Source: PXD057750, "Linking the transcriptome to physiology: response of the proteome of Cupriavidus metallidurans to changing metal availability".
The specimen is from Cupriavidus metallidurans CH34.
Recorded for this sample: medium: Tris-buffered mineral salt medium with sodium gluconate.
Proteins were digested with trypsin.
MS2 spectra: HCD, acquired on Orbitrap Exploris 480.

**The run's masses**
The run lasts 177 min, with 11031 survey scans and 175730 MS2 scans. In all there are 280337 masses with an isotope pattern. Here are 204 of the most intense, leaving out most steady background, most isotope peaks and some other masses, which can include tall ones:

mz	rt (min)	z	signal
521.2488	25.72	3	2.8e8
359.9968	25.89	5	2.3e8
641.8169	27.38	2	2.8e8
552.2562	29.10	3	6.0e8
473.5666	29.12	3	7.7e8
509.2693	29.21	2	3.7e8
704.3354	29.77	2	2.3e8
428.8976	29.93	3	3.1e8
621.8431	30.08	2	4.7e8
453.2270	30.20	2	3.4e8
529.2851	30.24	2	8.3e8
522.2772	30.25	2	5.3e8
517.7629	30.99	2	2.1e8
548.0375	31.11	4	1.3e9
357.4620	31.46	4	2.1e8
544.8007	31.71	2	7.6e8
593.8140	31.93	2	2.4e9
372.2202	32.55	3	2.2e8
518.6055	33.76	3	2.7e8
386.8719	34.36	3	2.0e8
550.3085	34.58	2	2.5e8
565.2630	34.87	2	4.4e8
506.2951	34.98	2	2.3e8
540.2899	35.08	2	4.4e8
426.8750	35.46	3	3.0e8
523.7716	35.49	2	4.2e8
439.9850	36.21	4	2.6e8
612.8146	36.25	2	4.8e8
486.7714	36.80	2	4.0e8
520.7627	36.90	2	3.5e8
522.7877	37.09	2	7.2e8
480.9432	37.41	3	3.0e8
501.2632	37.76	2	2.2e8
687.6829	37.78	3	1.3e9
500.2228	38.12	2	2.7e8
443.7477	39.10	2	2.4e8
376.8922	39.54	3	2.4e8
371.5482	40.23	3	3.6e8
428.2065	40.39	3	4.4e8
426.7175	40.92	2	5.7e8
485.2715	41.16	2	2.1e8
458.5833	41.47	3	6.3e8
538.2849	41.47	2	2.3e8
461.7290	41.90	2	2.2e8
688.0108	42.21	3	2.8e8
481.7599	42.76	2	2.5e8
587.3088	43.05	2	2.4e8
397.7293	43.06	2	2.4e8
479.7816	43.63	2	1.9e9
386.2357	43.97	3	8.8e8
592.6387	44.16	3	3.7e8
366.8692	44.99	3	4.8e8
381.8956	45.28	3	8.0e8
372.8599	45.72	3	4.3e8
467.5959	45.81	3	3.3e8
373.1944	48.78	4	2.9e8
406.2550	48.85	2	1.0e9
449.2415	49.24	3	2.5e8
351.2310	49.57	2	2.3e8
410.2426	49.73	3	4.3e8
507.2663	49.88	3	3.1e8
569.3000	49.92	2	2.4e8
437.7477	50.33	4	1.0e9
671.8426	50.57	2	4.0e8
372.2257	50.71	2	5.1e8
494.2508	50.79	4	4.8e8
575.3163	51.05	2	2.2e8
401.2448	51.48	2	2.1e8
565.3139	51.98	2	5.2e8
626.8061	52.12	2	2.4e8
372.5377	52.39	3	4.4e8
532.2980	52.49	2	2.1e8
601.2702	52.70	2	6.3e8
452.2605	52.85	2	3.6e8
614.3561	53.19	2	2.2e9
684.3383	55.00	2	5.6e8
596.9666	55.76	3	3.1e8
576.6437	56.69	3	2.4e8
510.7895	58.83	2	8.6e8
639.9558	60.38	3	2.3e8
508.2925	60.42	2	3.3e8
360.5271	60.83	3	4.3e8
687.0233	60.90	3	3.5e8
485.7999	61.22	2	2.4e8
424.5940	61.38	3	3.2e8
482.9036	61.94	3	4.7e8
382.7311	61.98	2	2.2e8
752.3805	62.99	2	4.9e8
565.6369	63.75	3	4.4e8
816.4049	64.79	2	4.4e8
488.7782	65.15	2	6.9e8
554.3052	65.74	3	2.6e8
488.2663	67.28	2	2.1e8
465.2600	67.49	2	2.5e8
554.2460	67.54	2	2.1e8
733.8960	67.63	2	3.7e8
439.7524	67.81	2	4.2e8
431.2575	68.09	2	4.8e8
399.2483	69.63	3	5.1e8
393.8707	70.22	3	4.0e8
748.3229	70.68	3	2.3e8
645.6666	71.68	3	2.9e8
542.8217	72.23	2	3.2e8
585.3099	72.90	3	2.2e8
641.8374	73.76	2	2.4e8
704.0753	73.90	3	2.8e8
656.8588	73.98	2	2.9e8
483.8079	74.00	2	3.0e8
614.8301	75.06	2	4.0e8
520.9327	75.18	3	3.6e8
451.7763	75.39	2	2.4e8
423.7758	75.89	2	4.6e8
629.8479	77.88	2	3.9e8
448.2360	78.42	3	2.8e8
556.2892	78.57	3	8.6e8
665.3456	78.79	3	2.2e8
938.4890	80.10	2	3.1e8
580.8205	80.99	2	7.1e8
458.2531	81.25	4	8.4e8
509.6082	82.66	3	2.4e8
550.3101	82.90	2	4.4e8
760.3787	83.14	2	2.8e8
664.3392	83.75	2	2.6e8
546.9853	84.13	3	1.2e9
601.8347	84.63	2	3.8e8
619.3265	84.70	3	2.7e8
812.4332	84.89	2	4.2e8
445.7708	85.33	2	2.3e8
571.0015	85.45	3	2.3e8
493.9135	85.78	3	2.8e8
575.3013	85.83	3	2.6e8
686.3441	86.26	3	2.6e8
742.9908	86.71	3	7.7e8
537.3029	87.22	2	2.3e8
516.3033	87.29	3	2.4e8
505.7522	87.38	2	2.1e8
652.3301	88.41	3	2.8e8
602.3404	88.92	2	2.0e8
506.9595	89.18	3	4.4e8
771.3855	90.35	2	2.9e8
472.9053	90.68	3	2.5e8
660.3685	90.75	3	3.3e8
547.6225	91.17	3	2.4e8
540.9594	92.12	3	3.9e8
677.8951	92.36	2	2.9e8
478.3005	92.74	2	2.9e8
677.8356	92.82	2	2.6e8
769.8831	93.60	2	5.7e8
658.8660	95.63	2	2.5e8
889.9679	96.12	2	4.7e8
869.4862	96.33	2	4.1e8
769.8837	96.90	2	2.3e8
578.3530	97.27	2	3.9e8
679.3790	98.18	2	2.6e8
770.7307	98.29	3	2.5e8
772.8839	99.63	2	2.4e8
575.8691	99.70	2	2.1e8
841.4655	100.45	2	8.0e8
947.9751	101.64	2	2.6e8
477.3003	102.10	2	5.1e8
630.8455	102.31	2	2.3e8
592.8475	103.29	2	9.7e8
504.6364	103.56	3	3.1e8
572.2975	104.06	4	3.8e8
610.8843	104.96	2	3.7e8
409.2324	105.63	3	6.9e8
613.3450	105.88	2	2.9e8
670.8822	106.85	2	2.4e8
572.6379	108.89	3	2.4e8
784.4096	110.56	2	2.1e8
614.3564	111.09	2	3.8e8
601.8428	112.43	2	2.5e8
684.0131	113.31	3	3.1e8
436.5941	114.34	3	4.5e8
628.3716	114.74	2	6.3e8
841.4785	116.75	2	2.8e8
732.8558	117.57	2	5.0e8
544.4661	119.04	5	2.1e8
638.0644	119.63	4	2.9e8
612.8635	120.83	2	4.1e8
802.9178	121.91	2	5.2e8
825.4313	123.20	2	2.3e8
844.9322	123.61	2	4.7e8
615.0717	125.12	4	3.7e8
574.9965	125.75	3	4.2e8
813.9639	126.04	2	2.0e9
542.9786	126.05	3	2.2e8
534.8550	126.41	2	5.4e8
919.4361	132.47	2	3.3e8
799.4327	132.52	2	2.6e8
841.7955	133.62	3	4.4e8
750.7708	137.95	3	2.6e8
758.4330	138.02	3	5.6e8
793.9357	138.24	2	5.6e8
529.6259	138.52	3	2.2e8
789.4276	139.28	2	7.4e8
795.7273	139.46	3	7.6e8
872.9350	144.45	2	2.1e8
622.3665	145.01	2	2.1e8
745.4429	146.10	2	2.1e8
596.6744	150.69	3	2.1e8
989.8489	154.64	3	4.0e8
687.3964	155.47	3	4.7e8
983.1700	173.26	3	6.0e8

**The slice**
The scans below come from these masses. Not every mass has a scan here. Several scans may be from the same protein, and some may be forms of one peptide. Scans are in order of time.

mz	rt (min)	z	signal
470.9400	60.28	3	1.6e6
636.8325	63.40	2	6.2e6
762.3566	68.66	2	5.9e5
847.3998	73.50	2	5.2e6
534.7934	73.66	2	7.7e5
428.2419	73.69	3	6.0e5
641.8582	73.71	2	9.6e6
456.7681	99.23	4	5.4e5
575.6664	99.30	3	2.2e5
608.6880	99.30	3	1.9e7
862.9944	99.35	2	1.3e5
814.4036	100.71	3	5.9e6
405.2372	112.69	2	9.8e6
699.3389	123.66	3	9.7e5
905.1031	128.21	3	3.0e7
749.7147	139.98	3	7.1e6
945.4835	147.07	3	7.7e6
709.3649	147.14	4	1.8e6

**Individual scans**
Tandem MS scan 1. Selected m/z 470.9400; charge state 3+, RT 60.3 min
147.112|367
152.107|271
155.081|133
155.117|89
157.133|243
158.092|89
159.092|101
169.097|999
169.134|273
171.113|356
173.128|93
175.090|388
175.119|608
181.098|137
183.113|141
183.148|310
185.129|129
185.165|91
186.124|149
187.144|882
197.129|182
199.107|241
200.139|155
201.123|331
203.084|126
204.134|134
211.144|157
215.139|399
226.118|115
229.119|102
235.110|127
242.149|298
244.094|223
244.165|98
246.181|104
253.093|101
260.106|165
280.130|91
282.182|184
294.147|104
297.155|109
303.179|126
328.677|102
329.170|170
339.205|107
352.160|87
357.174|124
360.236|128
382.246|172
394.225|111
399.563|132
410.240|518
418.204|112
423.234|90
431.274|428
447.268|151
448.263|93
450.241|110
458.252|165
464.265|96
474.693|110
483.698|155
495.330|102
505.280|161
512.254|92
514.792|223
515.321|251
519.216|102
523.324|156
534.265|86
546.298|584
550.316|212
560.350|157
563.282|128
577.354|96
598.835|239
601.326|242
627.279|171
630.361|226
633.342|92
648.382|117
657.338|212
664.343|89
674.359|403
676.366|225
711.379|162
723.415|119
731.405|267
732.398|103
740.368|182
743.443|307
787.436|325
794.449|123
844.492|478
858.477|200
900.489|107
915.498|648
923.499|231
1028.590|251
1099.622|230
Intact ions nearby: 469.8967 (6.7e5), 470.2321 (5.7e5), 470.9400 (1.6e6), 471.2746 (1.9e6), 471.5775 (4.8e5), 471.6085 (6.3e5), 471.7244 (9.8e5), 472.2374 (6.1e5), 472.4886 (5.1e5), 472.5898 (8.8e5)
Likeliest peptide: LTPALGALQDAGRK [confident, 99%]
Fragment annotation: y1 (147.112), a2 (187.144), b2-H2O (197.129), b2 (215.139), int ALG (242.149), int DAG (244.094), int PAL (282.182), y6-H2O 2+ (328.677), y6-NH3 2+ (329.170), int LQD (357.174), y3 (360.236), y7 2+ (394.225), y12 3+ (399.563), int PALGA (410.240), y4 (431.274), y9 2+ (458.252), y10 2+ (514.792), int PALGAL (523.324), y5 (546.298), y11 2+ (550.316), y12 2+ (598.835), y6-NH3 (657.338), y6 (674.359), y7 (787.436), y8 (858.477), y9 (915.498), y10 (1028.590), y11 (1099.622)

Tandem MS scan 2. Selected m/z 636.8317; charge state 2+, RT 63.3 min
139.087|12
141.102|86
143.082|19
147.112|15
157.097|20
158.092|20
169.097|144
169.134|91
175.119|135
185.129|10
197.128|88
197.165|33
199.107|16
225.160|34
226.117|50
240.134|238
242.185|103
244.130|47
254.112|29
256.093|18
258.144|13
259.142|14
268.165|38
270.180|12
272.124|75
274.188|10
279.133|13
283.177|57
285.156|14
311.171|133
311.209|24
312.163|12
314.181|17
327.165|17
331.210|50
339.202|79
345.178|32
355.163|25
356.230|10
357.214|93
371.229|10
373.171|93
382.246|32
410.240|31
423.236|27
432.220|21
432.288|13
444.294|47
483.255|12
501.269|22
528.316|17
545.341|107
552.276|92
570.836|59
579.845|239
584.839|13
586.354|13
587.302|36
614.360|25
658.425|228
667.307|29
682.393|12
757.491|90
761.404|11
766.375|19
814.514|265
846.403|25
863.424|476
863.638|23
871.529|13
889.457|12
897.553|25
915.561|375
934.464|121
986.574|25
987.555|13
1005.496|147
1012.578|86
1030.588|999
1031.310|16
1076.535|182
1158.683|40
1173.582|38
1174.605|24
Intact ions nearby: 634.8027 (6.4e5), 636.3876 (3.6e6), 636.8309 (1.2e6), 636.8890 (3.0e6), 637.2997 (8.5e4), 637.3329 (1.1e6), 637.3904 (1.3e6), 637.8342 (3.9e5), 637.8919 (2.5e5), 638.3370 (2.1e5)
Likeliest peptide: VPAAAPVDEFTR [confident, 99%]
Fragment annotation: y1-NH3 (158.092), a2 (169.134), y1 (175.119), b2 (197.128), int PAA (240.134), y2-NH3 (259.142), b3 (268.165), int PAAA (311.171), a4 (311.209), b4 (339.202), a5 (382.246), b5 (410.240), y3 (423.236), y7 2+ (432.220), y4 (552.276), y11 2+ (587.302), y5 (667.307), y6 (766.375), y7-NH3 (846.403), y7 (863.424), y8 (934.464), y9 (1005.496), y10 (1076.535), y11 (1173.582)

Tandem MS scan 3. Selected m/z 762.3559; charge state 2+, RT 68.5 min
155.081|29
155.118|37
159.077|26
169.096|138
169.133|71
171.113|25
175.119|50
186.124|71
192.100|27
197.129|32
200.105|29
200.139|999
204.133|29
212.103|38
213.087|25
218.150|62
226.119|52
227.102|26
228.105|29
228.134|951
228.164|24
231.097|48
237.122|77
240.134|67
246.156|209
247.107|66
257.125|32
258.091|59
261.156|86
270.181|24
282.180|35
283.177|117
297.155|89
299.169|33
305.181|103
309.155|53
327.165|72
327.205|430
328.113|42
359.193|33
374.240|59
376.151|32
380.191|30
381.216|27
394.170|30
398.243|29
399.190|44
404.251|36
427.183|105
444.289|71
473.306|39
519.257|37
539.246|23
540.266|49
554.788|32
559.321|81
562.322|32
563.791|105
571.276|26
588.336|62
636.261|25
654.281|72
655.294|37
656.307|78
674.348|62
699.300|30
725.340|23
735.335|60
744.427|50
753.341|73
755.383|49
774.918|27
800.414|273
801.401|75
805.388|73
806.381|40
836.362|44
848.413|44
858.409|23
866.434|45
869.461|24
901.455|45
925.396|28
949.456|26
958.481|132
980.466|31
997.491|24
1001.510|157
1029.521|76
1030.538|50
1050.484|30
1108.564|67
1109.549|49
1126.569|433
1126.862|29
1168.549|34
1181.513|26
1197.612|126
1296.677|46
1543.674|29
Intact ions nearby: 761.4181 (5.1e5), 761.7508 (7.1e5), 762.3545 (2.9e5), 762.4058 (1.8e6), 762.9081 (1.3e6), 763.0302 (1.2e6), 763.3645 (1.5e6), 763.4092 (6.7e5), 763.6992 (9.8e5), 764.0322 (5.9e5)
Likeliest peptide: YTEEPVMN(+0.98)DGVLR [probable, 85%]
Fragment annotation: y1 (175.119), a2 (237.122), b2-H2O (247.107), b3-H2O (376.151), y4 (444.289), y5 (559.321), y6 (674.348), y7 (805.388), y9 (1001.510)

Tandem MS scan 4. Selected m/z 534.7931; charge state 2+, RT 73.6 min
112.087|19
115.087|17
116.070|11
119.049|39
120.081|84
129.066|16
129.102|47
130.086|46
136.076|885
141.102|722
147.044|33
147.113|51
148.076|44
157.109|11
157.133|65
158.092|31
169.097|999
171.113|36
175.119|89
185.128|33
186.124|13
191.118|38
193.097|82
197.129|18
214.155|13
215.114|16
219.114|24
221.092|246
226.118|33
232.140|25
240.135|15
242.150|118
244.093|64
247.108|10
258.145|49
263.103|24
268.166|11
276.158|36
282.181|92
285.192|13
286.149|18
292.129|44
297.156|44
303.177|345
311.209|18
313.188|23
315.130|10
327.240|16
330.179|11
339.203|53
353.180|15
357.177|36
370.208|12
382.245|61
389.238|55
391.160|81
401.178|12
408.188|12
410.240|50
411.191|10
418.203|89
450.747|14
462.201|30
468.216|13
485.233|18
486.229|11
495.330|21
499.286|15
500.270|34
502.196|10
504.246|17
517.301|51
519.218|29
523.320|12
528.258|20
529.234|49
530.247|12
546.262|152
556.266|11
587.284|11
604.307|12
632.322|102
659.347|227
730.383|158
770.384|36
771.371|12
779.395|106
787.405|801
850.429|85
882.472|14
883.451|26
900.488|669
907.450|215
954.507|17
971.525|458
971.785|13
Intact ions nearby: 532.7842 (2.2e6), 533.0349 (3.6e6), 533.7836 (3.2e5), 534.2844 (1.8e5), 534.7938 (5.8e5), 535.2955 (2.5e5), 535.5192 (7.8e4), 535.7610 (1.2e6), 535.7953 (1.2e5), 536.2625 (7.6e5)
Likeliest peptide: PALGALQDAGR [confident, 99%]
Fragment annotation: Imm-R-NH3 (112.087), int GA (129.066), a2 (141.102), y1-H2O (157.109), int AL-CO (157.133), y1-NH3 (158.092), b2 (169.097), int LG (171.113), y1 (175.119), int AL (185.128), int LQ-CO (214.155), y2-NH3 (215.114), y2 (232.140), int LQ (242.150), int QD (244.093), b3 (282.181), y3-NH3 (286.149), y3 (303.177), a4 (311.209), int ALQ (313.188), int QDA (315.130), y6 2+ (330.179), b4 (339.203), int LQD (357.177), int GALQ (370.208), a5 (382.245), y4-NH3 (401.178), b5 (410.240), y4 (418.203), y9 2+ (450.747), a6 (495.330), b6 (523.320), y5-NH3 (529.234), y5 (546.262), y6 (659.347), y7 (730.383), y8-NH3 (770.384), y8 (787.405), y9-H2O (882.472), y9 (900.488), y10-NH3 (954.507), y10 (971.525)

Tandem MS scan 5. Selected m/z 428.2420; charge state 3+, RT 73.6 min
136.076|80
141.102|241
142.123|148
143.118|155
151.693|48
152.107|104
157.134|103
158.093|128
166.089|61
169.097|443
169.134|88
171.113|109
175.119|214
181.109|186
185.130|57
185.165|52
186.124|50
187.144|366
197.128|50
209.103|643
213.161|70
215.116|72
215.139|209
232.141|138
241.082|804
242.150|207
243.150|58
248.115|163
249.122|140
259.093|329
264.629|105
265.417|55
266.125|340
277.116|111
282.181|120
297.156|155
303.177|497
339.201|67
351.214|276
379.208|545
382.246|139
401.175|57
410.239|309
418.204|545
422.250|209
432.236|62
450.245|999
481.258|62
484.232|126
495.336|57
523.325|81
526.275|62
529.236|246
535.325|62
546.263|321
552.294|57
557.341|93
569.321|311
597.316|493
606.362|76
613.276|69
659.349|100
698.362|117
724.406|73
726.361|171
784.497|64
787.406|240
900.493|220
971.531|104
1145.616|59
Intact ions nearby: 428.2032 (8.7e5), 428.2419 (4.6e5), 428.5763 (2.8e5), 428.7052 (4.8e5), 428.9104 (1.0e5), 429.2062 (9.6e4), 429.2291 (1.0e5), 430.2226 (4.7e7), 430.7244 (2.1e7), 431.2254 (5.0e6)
Relative to scan 1, the neutral mass is about 128.09 Da lighter. Shared peaks include scan 1's b2. Moved by the same mass: scan 1's y3 to 232.141 (y2 here), y4 to 303.177 (y3 here), y5 to 418.204 (y4 here), y6 to 546.263 (y5 here), y7 to 659.349 (y6 here).
Likeliest peptide: LTPALGALQDAGR [confident, 99%]
Fragment annotation: y1-NH3 (158.093), y1 (175.119), a2 (187.144), b2-H2O (197.128), y2-NH3 (215.116), b2 (215.139), y2 (232.141), int ALG (242.150), y5-H2O 2+ (264.629), int PAL (282.181), y3 (303.177), int PALG (339.201), y4-NH3 (401.175), int PALGA (410.239), y4 (418.204), int PALGAL (523.325), y11-NH3 2+ (526.275), y5-NH3 (529.236), b6-H2O (535.325), y5 (546.263), b7-H2O (606.362), y6 (659.349), y8 (787.406), y9 (900.493), y10 (971.531)

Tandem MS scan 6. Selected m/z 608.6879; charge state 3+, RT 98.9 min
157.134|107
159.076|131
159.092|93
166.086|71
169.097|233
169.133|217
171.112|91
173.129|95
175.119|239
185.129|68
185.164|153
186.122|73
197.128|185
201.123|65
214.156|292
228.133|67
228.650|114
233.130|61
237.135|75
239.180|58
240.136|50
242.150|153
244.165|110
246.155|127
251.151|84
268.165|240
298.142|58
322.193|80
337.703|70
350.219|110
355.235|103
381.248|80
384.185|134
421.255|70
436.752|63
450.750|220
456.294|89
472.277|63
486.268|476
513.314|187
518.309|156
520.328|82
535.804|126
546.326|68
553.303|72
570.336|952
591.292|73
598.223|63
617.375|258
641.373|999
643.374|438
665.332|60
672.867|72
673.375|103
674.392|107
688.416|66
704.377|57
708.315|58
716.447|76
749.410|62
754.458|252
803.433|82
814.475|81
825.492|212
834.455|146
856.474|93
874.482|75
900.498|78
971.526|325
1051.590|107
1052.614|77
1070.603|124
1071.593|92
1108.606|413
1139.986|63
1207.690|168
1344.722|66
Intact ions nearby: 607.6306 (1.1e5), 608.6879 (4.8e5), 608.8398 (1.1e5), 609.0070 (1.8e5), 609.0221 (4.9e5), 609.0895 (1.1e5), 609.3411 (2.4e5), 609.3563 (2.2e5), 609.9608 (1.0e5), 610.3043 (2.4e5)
Likeliest peptide: VPAVIHVGPEALAGGPLAR [confident, 99%]
Fragment annotation: int AL-CO (157.134), int PA (169.097), a2 (169.133), int AV (171.112), y1 (175.119), int AL (185.129), b2 (197.128), y4 2+ (228.650), int HV (237.135), int LAG (242.150), y2 (246.155), int IH (251.151), b3 (268.165), int PEA (298.142), int VIH (350.219), int PAVI (381.248), int AVIH (421.255), y4 (456.294), y5 (513.314), int PAVIH (518.309), b11 2+ (535.804), y6-NH3 (553.303), y6 (570.336), b6 (617.375), y7 (641.373), y14 2+ (672.867), y14 2+ 13C (673.375), b7 (716.447), y8 (754.458), y17 2+ (814.475), y9 (825.492), y11 (1051.590), b11 (1070.603), y12 (1108.606), y13 (1207.690), y14 (1344.722)

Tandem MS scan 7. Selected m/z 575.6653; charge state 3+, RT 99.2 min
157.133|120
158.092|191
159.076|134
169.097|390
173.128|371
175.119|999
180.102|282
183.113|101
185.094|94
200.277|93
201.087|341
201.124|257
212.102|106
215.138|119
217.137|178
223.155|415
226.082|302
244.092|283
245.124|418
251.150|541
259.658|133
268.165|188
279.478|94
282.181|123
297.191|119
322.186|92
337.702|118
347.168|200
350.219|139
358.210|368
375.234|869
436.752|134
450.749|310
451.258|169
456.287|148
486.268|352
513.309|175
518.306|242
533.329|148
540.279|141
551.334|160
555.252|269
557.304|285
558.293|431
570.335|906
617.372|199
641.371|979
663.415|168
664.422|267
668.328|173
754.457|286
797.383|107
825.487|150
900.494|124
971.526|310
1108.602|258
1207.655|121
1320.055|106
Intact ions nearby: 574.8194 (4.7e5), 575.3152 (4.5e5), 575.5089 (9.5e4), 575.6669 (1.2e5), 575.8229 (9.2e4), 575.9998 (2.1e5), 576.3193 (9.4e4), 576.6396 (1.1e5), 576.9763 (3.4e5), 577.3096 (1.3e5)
Relative to scan 6, this peptide measures about 99.07 Da lighter. The two peak together, so the shorter may have broken off the longer in the ion source. Shared peaks include scan 6's y1, y4, y5, y6, y7, y8, y9 and y12. Moved by the same mass, divided by the ion's charge: scan 6's b3 to 169.097 (b2 here), b6 to 518.306 (b5 here), b7 to 617.372 (b6 here), b11 to 971.526 (b10 here), b11 2+ to 486.268 (b10 2+ here).
Likeliest peptide: PAVIHVGPEALAGGPLAR [confident, 99%]
Fragment annotation: y1-NH3 (158.092), b2 (169.097), y1 (175.119), int EA (201.087), int GGP (212.102), int IH-CO (223.155), int IH (251.150), b5 2+ (259.658), b3 (268.165), int PLA (282.181), b7 2+ (337.702), int VIH (350.219), b9 2+ (450.749), y4 (456.287), b10 2+ (486.268), y5 (513.309), b5 (518.306), y6 (570.335), b6 (617.372), y7 (641.371), y8 (754.457), y9 (825.487), b9 (900.494), b10 (971.526), y12 (1108.602)

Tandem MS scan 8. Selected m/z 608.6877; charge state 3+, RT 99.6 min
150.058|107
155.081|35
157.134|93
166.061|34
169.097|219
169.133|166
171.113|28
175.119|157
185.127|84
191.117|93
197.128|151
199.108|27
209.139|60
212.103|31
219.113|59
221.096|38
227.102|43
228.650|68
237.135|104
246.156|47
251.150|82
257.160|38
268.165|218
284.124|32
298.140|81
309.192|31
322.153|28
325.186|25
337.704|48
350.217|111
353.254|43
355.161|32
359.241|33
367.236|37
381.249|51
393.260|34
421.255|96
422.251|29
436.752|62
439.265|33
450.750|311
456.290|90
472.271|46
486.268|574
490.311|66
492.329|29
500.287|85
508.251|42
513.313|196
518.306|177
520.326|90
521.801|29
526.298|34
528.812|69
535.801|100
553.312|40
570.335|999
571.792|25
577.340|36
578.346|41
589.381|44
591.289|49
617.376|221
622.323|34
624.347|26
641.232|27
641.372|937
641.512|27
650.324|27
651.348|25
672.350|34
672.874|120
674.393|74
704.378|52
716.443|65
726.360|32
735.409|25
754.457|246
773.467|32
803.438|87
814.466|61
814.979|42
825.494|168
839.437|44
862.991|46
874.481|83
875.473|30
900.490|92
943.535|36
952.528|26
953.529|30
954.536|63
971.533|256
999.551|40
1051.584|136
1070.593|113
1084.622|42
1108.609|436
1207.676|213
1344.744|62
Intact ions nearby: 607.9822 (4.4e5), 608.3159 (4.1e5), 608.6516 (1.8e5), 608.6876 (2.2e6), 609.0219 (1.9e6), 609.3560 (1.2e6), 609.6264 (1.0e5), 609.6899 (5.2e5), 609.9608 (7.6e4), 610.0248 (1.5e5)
Same precursor as scan 6. Shared peaks include scan 6's y8, y9, y11, y12, y13, y14, y14 2+ and y17 2+.
Likeliest peptide: VPAVIHVGPEALAGGPLAR [confident, 99%]
Fragment annotation: int GP (155.081), int AL-CO (157.134), int PA (169.097), a2 (169.133), int AV (171.113), y1 (175.119), int AL (185.127), b2 (197.128), int PE-CO (199.108), int HV-CO (209.139), int GGP (212.103), int PE (227.102), y4 2+ (228.650), int HV (237.135), y2 (246.156), int IH (251.150), y5 2+ (257.160), b3 (268.165), int GPE (284.124), int PEA (298.140), b6 2+ (309.192), int GGPL (325.186), int VIH (350.217), int GPEA (355.161), y3 (359.241), b4 (367.236), int PAVI (381.249), int AVIH (421.255), y4-NH3 (439.265), y4 (456.290), b10 2+ (500.287), y5 (513.313), int PAVIH (518.306), y11 2+ (526.298), b11 2+ (535.801), y6-NH3 (553.312), y6 (570.335), a6 (589.381), b6 (617.376), y7-NH3 (624.347), y7 (641.372), y14 2+ (672.874), b7 (716.443), y8 (754.457), b8 (773.467), y17 2+ (814.466), y9 (825.494), y18 2+ (862.991), y10 (954.536), y11 (1051.584), b11 (1070.593), y12 (1108.609), y13 (1207.676), y14 (1344.744)

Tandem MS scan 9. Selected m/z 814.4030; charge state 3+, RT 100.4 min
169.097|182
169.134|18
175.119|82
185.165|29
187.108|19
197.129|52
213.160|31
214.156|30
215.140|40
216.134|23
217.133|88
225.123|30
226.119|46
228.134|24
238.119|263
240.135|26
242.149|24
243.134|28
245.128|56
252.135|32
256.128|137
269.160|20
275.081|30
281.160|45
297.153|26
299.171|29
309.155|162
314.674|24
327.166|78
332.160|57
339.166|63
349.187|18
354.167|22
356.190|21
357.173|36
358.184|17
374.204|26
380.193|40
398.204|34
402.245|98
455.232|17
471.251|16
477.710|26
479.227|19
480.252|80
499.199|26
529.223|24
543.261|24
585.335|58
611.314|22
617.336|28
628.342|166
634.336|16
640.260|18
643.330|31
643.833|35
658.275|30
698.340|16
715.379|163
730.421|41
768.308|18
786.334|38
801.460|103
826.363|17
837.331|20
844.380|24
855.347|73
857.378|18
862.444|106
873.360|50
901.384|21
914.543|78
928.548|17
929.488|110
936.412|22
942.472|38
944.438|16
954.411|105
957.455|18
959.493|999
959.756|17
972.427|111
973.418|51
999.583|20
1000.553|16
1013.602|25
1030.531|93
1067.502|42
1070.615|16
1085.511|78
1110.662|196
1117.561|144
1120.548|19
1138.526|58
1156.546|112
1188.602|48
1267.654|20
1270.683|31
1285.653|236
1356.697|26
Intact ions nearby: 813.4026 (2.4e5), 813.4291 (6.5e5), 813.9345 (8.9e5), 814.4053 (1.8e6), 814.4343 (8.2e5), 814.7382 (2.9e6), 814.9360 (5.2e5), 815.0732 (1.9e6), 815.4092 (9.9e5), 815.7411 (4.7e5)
Likeliest peptide: AGPATSGDESVLAPASAPFSPEGGLR [confident, 99%]
Fragment annotation: int PA (169.097), y1 (175.119), int VL-CO (185.165), int SV (187.108), int VL (213.160), int PF-CO (217.133), b3 (226.119), int GGL (228.134), int PAS-H2O (238.119), int APA (240.135), int PF (245.128), int PAS (256.128), a4 (269.160), b4 (297.153), y6 2+ (314.674), int GPAT (327.166), int PFS (332.160), y7-H2O 2+ (349.187), b5-H2O (380.193), b5 (398.204), y4 (402.245), y9-H2O 2+ (471.251), y9 2+ (480.252), int PATSGD (529.223), y6-NH3 (611.314), y6 (628.342), y13 2+ (643.330), y13 2+ 13C (643.833), y7-NH3 (698.340), y7 (715.379), b9-H2O (768.308), b9 (786.334), b10-H2O (855.347), y8 (862.444), b10 (873.360), y9-NH3 (942.472), a11 (944.438), b11-H2O (954.411), y9 (959.493), b11 (972.427), y10 (1030.531), b12-H2O (1067.502), b12 (1085.511), y11 (1117.561), b13-H2O (1138.526), b13 (1156.546), y12 (1188.602), y13-H2O (1267.654), y13 (1285.653), y14 (1356.697)

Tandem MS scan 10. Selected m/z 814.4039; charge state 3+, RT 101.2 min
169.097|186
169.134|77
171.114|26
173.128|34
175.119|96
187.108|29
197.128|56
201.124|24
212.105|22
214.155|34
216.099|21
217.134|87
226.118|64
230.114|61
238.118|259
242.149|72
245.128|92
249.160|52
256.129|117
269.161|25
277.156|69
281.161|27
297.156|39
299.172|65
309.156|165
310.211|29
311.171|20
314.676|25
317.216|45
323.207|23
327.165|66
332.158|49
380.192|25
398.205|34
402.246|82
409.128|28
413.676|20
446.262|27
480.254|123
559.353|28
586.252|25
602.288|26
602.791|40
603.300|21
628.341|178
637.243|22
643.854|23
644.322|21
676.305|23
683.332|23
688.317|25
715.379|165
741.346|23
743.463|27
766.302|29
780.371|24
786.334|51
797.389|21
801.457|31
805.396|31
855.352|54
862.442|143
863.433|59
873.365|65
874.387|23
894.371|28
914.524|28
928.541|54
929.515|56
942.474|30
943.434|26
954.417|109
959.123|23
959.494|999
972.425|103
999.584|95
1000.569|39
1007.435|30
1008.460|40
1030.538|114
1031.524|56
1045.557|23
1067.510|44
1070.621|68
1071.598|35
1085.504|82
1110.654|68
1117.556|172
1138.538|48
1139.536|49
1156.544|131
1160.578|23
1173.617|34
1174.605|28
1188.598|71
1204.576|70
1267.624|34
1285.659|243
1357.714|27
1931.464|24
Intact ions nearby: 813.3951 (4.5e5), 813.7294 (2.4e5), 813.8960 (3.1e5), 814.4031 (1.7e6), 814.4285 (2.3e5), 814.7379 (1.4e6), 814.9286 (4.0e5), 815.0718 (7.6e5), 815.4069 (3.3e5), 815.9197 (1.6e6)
The same precursor as scan 9. The peaks in common include scan 9's y7, y8, y9, y9 2+, y10, y11, y12 and y13.
Likeliest peptide: AGPATSGDESVLAPASAPFSPEGGLR [confident, 99%]
Fragment annotation: int PA (169.097), int GL (171.114), y1 (175.119), int SV (187.108), int ASA-H2O (212.105), int PF-CO (217.134), b3 (226.118), int ASA (230.114), int PAS-H2O (238.118), int PF (245.128), int PAS (256.129), a4 (269.161), b4 (297.156), y6 2+ (314.676), int GPAT (327.165), int PFS (332.158), b5-H2O (380.192), b5 (398.205), y4 (402.246), y9 2+ (480.254), y6 (628.341), y7 (715.379), b9 (786.334), b10-H2O (855.352), y8 (862.442), b10 (873.365), y9-NH3 (942.474), b11-H2O (954.417), y9 (959.494), b11 (972.425), y10 (1030.538), b12-H2O (1067.510), b12 (1085.504), y11 (1117.556), b13-H2O (1138.538), b13-H2O 13C (1139.536), b13 (1156.544), y12 (1188.598), y13-H2O (1267.624), y13 (1285.659)

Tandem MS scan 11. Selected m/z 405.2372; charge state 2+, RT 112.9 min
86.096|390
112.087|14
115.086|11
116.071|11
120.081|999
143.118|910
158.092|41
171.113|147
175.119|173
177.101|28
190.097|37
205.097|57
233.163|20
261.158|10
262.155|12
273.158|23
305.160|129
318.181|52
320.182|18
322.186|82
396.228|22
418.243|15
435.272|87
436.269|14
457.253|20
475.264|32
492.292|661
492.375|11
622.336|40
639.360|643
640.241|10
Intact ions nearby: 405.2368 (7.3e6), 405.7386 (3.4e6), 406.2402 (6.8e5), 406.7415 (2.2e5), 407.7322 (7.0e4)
Likeliest peptide: GLFGLFR [confident, 98%]
Fragment annotation: Imm-L/I (86.096), Imm-R-NH3 (112.087), Imm-F (120.081), a2 (143.118), y1-NH3 (158.092), b2 (171.113), y1 (175.119), int FG-CO (177.101), int FG (205.097), int LF-CO (233.163), int LF (261.158), y2-NH3 (305.160), b3 (318.181), y5 2+ (320.182), y2 (322.186), precursor-H2O 2+ (396.228), y3-NH3 (418.243), y3 (435.272), y4-NH3 (475.264), y4 (492.292), y5-NH3 (622.336), y5 (639.360)

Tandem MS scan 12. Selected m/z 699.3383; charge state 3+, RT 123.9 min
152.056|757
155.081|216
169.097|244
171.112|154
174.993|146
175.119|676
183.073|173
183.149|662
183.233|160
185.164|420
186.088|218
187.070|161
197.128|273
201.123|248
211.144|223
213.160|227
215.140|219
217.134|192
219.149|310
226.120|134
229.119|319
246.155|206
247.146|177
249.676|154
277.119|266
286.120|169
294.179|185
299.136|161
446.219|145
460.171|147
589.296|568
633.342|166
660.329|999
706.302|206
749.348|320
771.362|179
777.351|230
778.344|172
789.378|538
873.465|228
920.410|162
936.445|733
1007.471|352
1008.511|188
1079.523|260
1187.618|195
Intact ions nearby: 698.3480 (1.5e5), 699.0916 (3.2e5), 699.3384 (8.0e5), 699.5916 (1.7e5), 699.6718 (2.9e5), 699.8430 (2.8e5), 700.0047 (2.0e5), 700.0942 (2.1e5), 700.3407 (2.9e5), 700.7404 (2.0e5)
Likeliest peptide: VFDSQEALQAAFEAGELDR [confident, 99%]
Fragment annotation: y1 (175.119), a2 (219.149), b2 (247.146), int DSQE (460.171), y5 (589.296), y6 (660.329), b6 (706.302), a7 (749.348), y7-H2O (771.362), b7 (777.351), y7 (789.378), y8 (936.445), y9 (1007.471)

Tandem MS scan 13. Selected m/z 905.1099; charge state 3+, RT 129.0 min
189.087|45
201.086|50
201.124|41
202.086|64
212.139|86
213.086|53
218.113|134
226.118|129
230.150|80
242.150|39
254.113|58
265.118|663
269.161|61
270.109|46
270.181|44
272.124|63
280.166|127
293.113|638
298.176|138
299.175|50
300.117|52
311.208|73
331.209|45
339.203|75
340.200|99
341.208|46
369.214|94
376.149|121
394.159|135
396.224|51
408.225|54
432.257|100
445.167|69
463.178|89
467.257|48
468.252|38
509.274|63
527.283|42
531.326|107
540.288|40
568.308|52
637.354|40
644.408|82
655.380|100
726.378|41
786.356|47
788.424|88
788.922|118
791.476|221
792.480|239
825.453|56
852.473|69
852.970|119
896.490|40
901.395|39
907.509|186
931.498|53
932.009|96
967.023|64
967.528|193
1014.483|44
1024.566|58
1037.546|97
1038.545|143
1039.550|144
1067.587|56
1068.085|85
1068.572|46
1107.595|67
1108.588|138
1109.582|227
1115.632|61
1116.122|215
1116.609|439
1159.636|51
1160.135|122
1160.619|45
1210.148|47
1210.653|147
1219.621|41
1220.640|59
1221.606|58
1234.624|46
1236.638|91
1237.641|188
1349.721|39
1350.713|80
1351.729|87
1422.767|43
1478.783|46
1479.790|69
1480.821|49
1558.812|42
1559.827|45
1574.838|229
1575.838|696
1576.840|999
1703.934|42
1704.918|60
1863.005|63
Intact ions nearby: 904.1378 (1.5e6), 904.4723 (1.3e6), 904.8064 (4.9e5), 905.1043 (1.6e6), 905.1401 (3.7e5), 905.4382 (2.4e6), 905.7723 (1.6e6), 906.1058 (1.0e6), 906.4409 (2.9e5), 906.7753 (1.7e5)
Likeliest peptide: AAEEGGSALDLSEADALAPAVQTASAVAQ [possible, 45%]
Fragment annotation: y2-NH3 (201.086), y2 (218.113), b3-H2O (254.113), b3 (272.124), b9 (786.356), b10 (901.395), b11 (1014.483)
Probable co-eluting peptide: YETSPSIAGTKPGAIQAMDFLVTGVR, charge 3, m/z 903.80; its peaks: b2 (293.113), y3 (331.209), b3 (394.159), y4 (432.257), y5 (531.326), y6 (644.408), y7 (791.476), y9 (1037.546), y10 (1108.588), y11 (1236.638), y12 (1349.721), y15 (1574.838)

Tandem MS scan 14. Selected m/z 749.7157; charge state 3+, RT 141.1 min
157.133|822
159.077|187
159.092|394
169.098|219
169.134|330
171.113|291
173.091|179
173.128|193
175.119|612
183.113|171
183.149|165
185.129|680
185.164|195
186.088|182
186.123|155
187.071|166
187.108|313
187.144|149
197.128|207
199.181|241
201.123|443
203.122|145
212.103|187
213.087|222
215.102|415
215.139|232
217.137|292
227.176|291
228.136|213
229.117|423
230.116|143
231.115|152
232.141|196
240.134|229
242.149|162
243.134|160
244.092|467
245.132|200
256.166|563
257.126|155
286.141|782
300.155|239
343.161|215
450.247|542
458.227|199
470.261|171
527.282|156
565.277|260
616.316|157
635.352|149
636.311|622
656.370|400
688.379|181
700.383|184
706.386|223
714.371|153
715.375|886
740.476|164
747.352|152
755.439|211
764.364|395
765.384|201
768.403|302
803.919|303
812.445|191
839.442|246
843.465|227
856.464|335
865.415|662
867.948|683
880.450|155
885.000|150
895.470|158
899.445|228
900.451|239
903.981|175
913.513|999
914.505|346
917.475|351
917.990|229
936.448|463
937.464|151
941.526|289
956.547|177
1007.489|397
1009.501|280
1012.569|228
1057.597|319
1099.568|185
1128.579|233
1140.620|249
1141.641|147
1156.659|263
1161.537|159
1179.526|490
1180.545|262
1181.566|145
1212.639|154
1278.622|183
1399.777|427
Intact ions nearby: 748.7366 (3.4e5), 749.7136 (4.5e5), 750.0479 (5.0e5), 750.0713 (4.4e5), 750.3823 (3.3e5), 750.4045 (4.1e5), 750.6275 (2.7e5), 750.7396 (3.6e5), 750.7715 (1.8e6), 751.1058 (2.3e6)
Likeliest peptide: VDALAGTLDLVGDAATQADFAGR [confident, 99%]
Fragment annotation: y1 (175.119), a2 (187.108), b2 (215.102), y2 (232.141), int LAG (242.149), int GDA (244.092), int ALA (256.166), b3 (286.141), int DAL (300.155), int VGDA (343.161), y4 (450.247), b5 (470.261), b6 (527.282), y5 (565.277), y6 (636.311), y7-NH3 (747.352), y7 (764.364), y8 (865.415), y18-H2O 2+ (880.450), y9 (936.448), y10 (1007.489), y12-H2O (1161.537), y12 (1179.526), y13 (1278.622)

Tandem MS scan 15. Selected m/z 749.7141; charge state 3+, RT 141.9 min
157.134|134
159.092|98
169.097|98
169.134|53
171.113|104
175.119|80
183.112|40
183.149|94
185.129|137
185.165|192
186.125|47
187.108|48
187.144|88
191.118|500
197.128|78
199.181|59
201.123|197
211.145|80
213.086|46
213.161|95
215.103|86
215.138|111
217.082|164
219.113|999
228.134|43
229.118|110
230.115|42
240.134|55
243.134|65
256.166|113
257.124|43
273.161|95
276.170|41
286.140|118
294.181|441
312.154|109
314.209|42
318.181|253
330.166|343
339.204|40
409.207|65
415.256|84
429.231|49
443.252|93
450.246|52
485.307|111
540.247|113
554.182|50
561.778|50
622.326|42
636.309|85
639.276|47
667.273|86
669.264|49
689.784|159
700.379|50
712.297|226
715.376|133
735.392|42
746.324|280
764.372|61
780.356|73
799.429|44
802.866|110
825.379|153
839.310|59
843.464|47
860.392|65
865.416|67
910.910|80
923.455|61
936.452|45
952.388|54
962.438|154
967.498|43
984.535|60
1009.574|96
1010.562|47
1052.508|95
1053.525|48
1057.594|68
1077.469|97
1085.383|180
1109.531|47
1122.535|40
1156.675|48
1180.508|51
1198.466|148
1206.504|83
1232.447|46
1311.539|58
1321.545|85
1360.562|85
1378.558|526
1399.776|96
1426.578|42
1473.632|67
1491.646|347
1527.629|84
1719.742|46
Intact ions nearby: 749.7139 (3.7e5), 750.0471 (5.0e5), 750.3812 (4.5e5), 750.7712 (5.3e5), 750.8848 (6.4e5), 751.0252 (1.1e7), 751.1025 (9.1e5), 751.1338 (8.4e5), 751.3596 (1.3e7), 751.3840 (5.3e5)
Same precursor as scan 14. Recurring here: that scan's b2, b3, y1, y4, y6, y7, y8 and y9.
Likeliest peptide: VDALAGTLDLVGDAATQADFAGR [probable, 90%]
Fragment annotation: y1 (175.119), a2 (187.108), b2 (215.103), b3 (286.140), y4 (450.246), y6 (636.309), y7 (764.372), y8 (865.416), y9 (936.452)

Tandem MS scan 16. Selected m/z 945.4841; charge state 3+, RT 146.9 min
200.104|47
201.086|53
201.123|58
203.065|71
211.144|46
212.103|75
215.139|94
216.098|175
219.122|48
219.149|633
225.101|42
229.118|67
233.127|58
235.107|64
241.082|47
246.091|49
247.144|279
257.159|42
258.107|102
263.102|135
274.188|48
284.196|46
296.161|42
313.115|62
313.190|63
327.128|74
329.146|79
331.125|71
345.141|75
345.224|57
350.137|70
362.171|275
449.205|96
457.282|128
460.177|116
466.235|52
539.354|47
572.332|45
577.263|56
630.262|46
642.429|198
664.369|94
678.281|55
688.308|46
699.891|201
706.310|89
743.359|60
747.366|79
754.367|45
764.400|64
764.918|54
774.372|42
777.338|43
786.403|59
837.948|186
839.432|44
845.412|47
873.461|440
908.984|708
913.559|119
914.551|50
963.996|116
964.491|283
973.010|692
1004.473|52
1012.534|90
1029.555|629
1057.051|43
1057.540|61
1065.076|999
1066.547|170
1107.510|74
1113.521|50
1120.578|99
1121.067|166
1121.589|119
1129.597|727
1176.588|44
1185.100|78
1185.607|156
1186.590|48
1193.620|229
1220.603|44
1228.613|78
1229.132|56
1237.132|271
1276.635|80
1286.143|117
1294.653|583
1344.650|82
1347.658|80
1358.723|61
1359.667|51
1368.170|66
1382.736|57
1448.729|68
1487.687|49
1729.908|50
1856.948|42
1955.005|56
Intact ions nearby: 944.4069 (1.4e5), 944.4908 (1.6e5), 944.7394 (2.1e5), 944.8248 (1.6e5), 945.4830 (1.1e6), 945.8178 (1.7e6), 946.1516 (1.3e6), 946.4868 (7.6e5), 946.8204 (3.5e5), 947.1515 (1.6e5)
Relative to scan 12, this peptide measures about 738.44 Da heavier. Recurring here: that scan's b2, b6 and b7. Moved by the same mass: scan 12's y1 to 913.559 (y8 here).
Likeliest peptide: VFDSQEALQAAFEAGELDRDVVAVVR [confident, 99%]
Fragment annotation: int QA (200.104), int EA (201.086), int LD-CO (201.123), int DS (203.065), int SQ (216.098), a2 (219.149), int LD (229.118), int FD-CO (235.107), b2 (247.144), y2-NH3 (257.159), int QE (258.107), int FD (263.102), y2 (274.188), int DSQ-H2O (313.115), int ALQ (313.190), int SQE-H2O (327.128), int QEA (329.146), int DSQ (331.125), int SQE (345.141), int FDS (350.137), b3 (362.171), b4 (449.205), y8 2+ (457.282), b5 (577.263), y6 (642.429), y12 2+ (664.369), y13 2+ (699.891), b6 (706.310), y14 2+ (764.400), b7 (777.338), y15 2+ (837.948), y16 2+ (873.461), y17 2+ (908.984), y8 (913.559), y18-H2O 2+ (963.996), y18-NH3 2+ (964.491), y18 2+ (973.010), y19 2+ (1029.555), y20 2+ (1065.076), y21-H2O 2+ (1120.578), y21-NH3 2+ (1121.067), y21 2+ (1129.597), y22-NH3 2+ (1185.100), y22-NH3 2+ 13C (1185.607), y22 2+ (1193.620), y23-NH3 2+ (1228.613), y23 2+ (1237.132), y24-NH3 2+ (1286.143), y24 2+ (1294.653), y25-NH3 2+ (1359.667), y25 2+ (1368.170)

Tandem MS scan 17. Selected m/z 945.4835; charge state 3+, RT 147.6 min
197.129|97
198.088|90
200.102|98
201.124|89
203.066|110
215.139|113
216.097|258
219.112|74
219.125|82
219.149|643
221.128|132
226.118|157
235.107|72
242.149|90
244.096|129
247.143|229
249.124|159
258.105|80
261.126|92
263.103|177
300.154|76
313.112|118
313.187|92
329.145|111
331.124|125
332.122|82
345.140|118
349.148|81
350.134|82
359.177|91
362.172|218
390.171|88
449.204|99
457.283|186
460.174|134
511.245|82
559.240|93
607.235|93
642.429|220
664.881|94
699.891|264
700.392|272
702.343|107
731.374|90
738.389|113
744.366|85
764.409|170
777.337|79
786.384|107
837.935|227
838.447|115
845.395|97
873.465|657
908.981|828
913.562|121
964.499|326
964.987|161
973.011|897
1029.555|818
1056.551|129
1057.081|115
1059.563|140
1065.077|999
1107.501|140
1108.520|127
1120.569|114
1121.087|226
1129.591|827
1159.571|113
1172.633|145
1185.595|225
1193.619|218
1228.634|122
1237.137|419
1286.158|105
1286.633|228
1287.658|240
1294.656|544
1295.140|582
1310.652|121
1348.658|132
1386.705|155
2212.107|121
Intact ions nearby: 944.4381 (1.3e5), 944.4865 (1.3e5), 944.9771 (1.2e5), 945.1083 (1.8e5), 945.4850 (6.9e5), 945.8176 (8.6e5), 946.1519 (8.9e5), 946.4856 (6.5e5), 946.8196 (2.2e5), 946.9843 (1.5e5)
Same precursor as scan 16. Recurring here: scan 16's y17 2+, y18 2+, y19 2+, y20 2+, y21 2+, y22 2+, y23 2+ and y24 2+.
Likeliest peptide: VFDSQEALQAAFEAGELDRDVVAVVR [confident, 99%]
Fragment annotation: int SQ-H2O (198.088), int QA (200.102), int DS (203.066), int SQ (216.097), int AF (219.112), a2 (219.149), int FD-CO (235.107), int LQ (242.149), b2 (247.143), int FD (263.103), int GEL (300.154), int DSQ-H2O (313.112), int ALQ (313.187), int QEA (329.145), int DSQ (331.124), int FDS-H2O (332.122), int SQE (345.140), int FDS (350.134), b3 (362.172), b4 (449.204), y8 2+ (457.283), y6 (642.429), y13 2+ (699.891), y13 2+ 13C (700.392), y14 2+ (764.409), b7 (777.337), y15 2+ (837.935), y16 2+ (873.465), y17 2+ (908.981), y8 (913.562), y18-NH3 2+ (964.499), y18 2+ (973.011), y19 2+ (1029.555), y20-NH3 2+ (1056.551), y20 2+ (1065.077), y21-NH3 2+ (1121.087), y21 2+ (1129.591), y22 2+ (1193.619), y23-NH3 2+ (1228.634), y23 2+ (1237.137), y24 2+ (1294.656)

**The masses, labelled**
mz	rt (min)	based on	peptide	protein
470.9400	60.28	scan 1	LTPALGALQDAGRK	edd
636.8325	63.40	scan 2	VPAAAPVDEFTR	edd
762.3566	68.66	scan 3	YTEEPVMN(+0.98)DGVLR	edd
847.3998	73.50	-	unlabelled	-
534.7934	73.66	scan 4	PALGALQDAGR	edd
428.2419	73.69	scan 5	LTPALGALQDAGR	edd
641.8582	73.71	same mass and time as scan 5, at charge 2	LTPALGALQDAGR	edd
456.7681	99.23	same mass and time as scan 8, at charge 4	VPAVIHVGPEALAGGPLAR	edd
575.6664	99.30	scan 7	PAVIHVGPEALAGGPLAR	edd
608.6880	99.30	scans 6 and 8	VPAVIHVGPEALAGGPLAR	edd
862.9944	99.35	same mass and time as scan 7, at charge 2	PAVIHVGPEALAGGPLAR	edd
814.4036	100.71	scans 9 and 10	AGPATSGDESVLAPASAPFSPEGGLR	edd
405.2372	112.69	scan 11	GLFGLFR	edd
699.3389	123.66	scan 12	VFDSQEALQAAFEAGELDR	edd
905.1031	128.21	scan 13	AAEEGGSALDLSEADALAPAVQTASAVAQ (only a guess)	edd, if the peptide is right
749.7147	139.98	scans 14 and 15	VDALAGTLDLVGDAATQADFAGR	edd
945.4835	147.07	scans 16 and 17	VFDSQEALQAAFEAGELDRDVVAVVR	edd
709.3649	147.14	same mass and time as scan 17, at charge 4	VFDSQEALQAAFEAGELDRDVVAVVR	edd

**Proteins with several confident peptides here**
- Scans 1, 2, 3, 4, 5, 6, 7, 8, 9, 10, 11, 12, 14, 15, 16 and 17: 12 peptides of Phosphogluconate dehydratase (edd, Q1LPJ5). These scans cover residues 385-397, 400-425, 454-479, 494-507, 523-541, 550-584 and 590-596 of its 629 residues. Scan 13 may belong here too.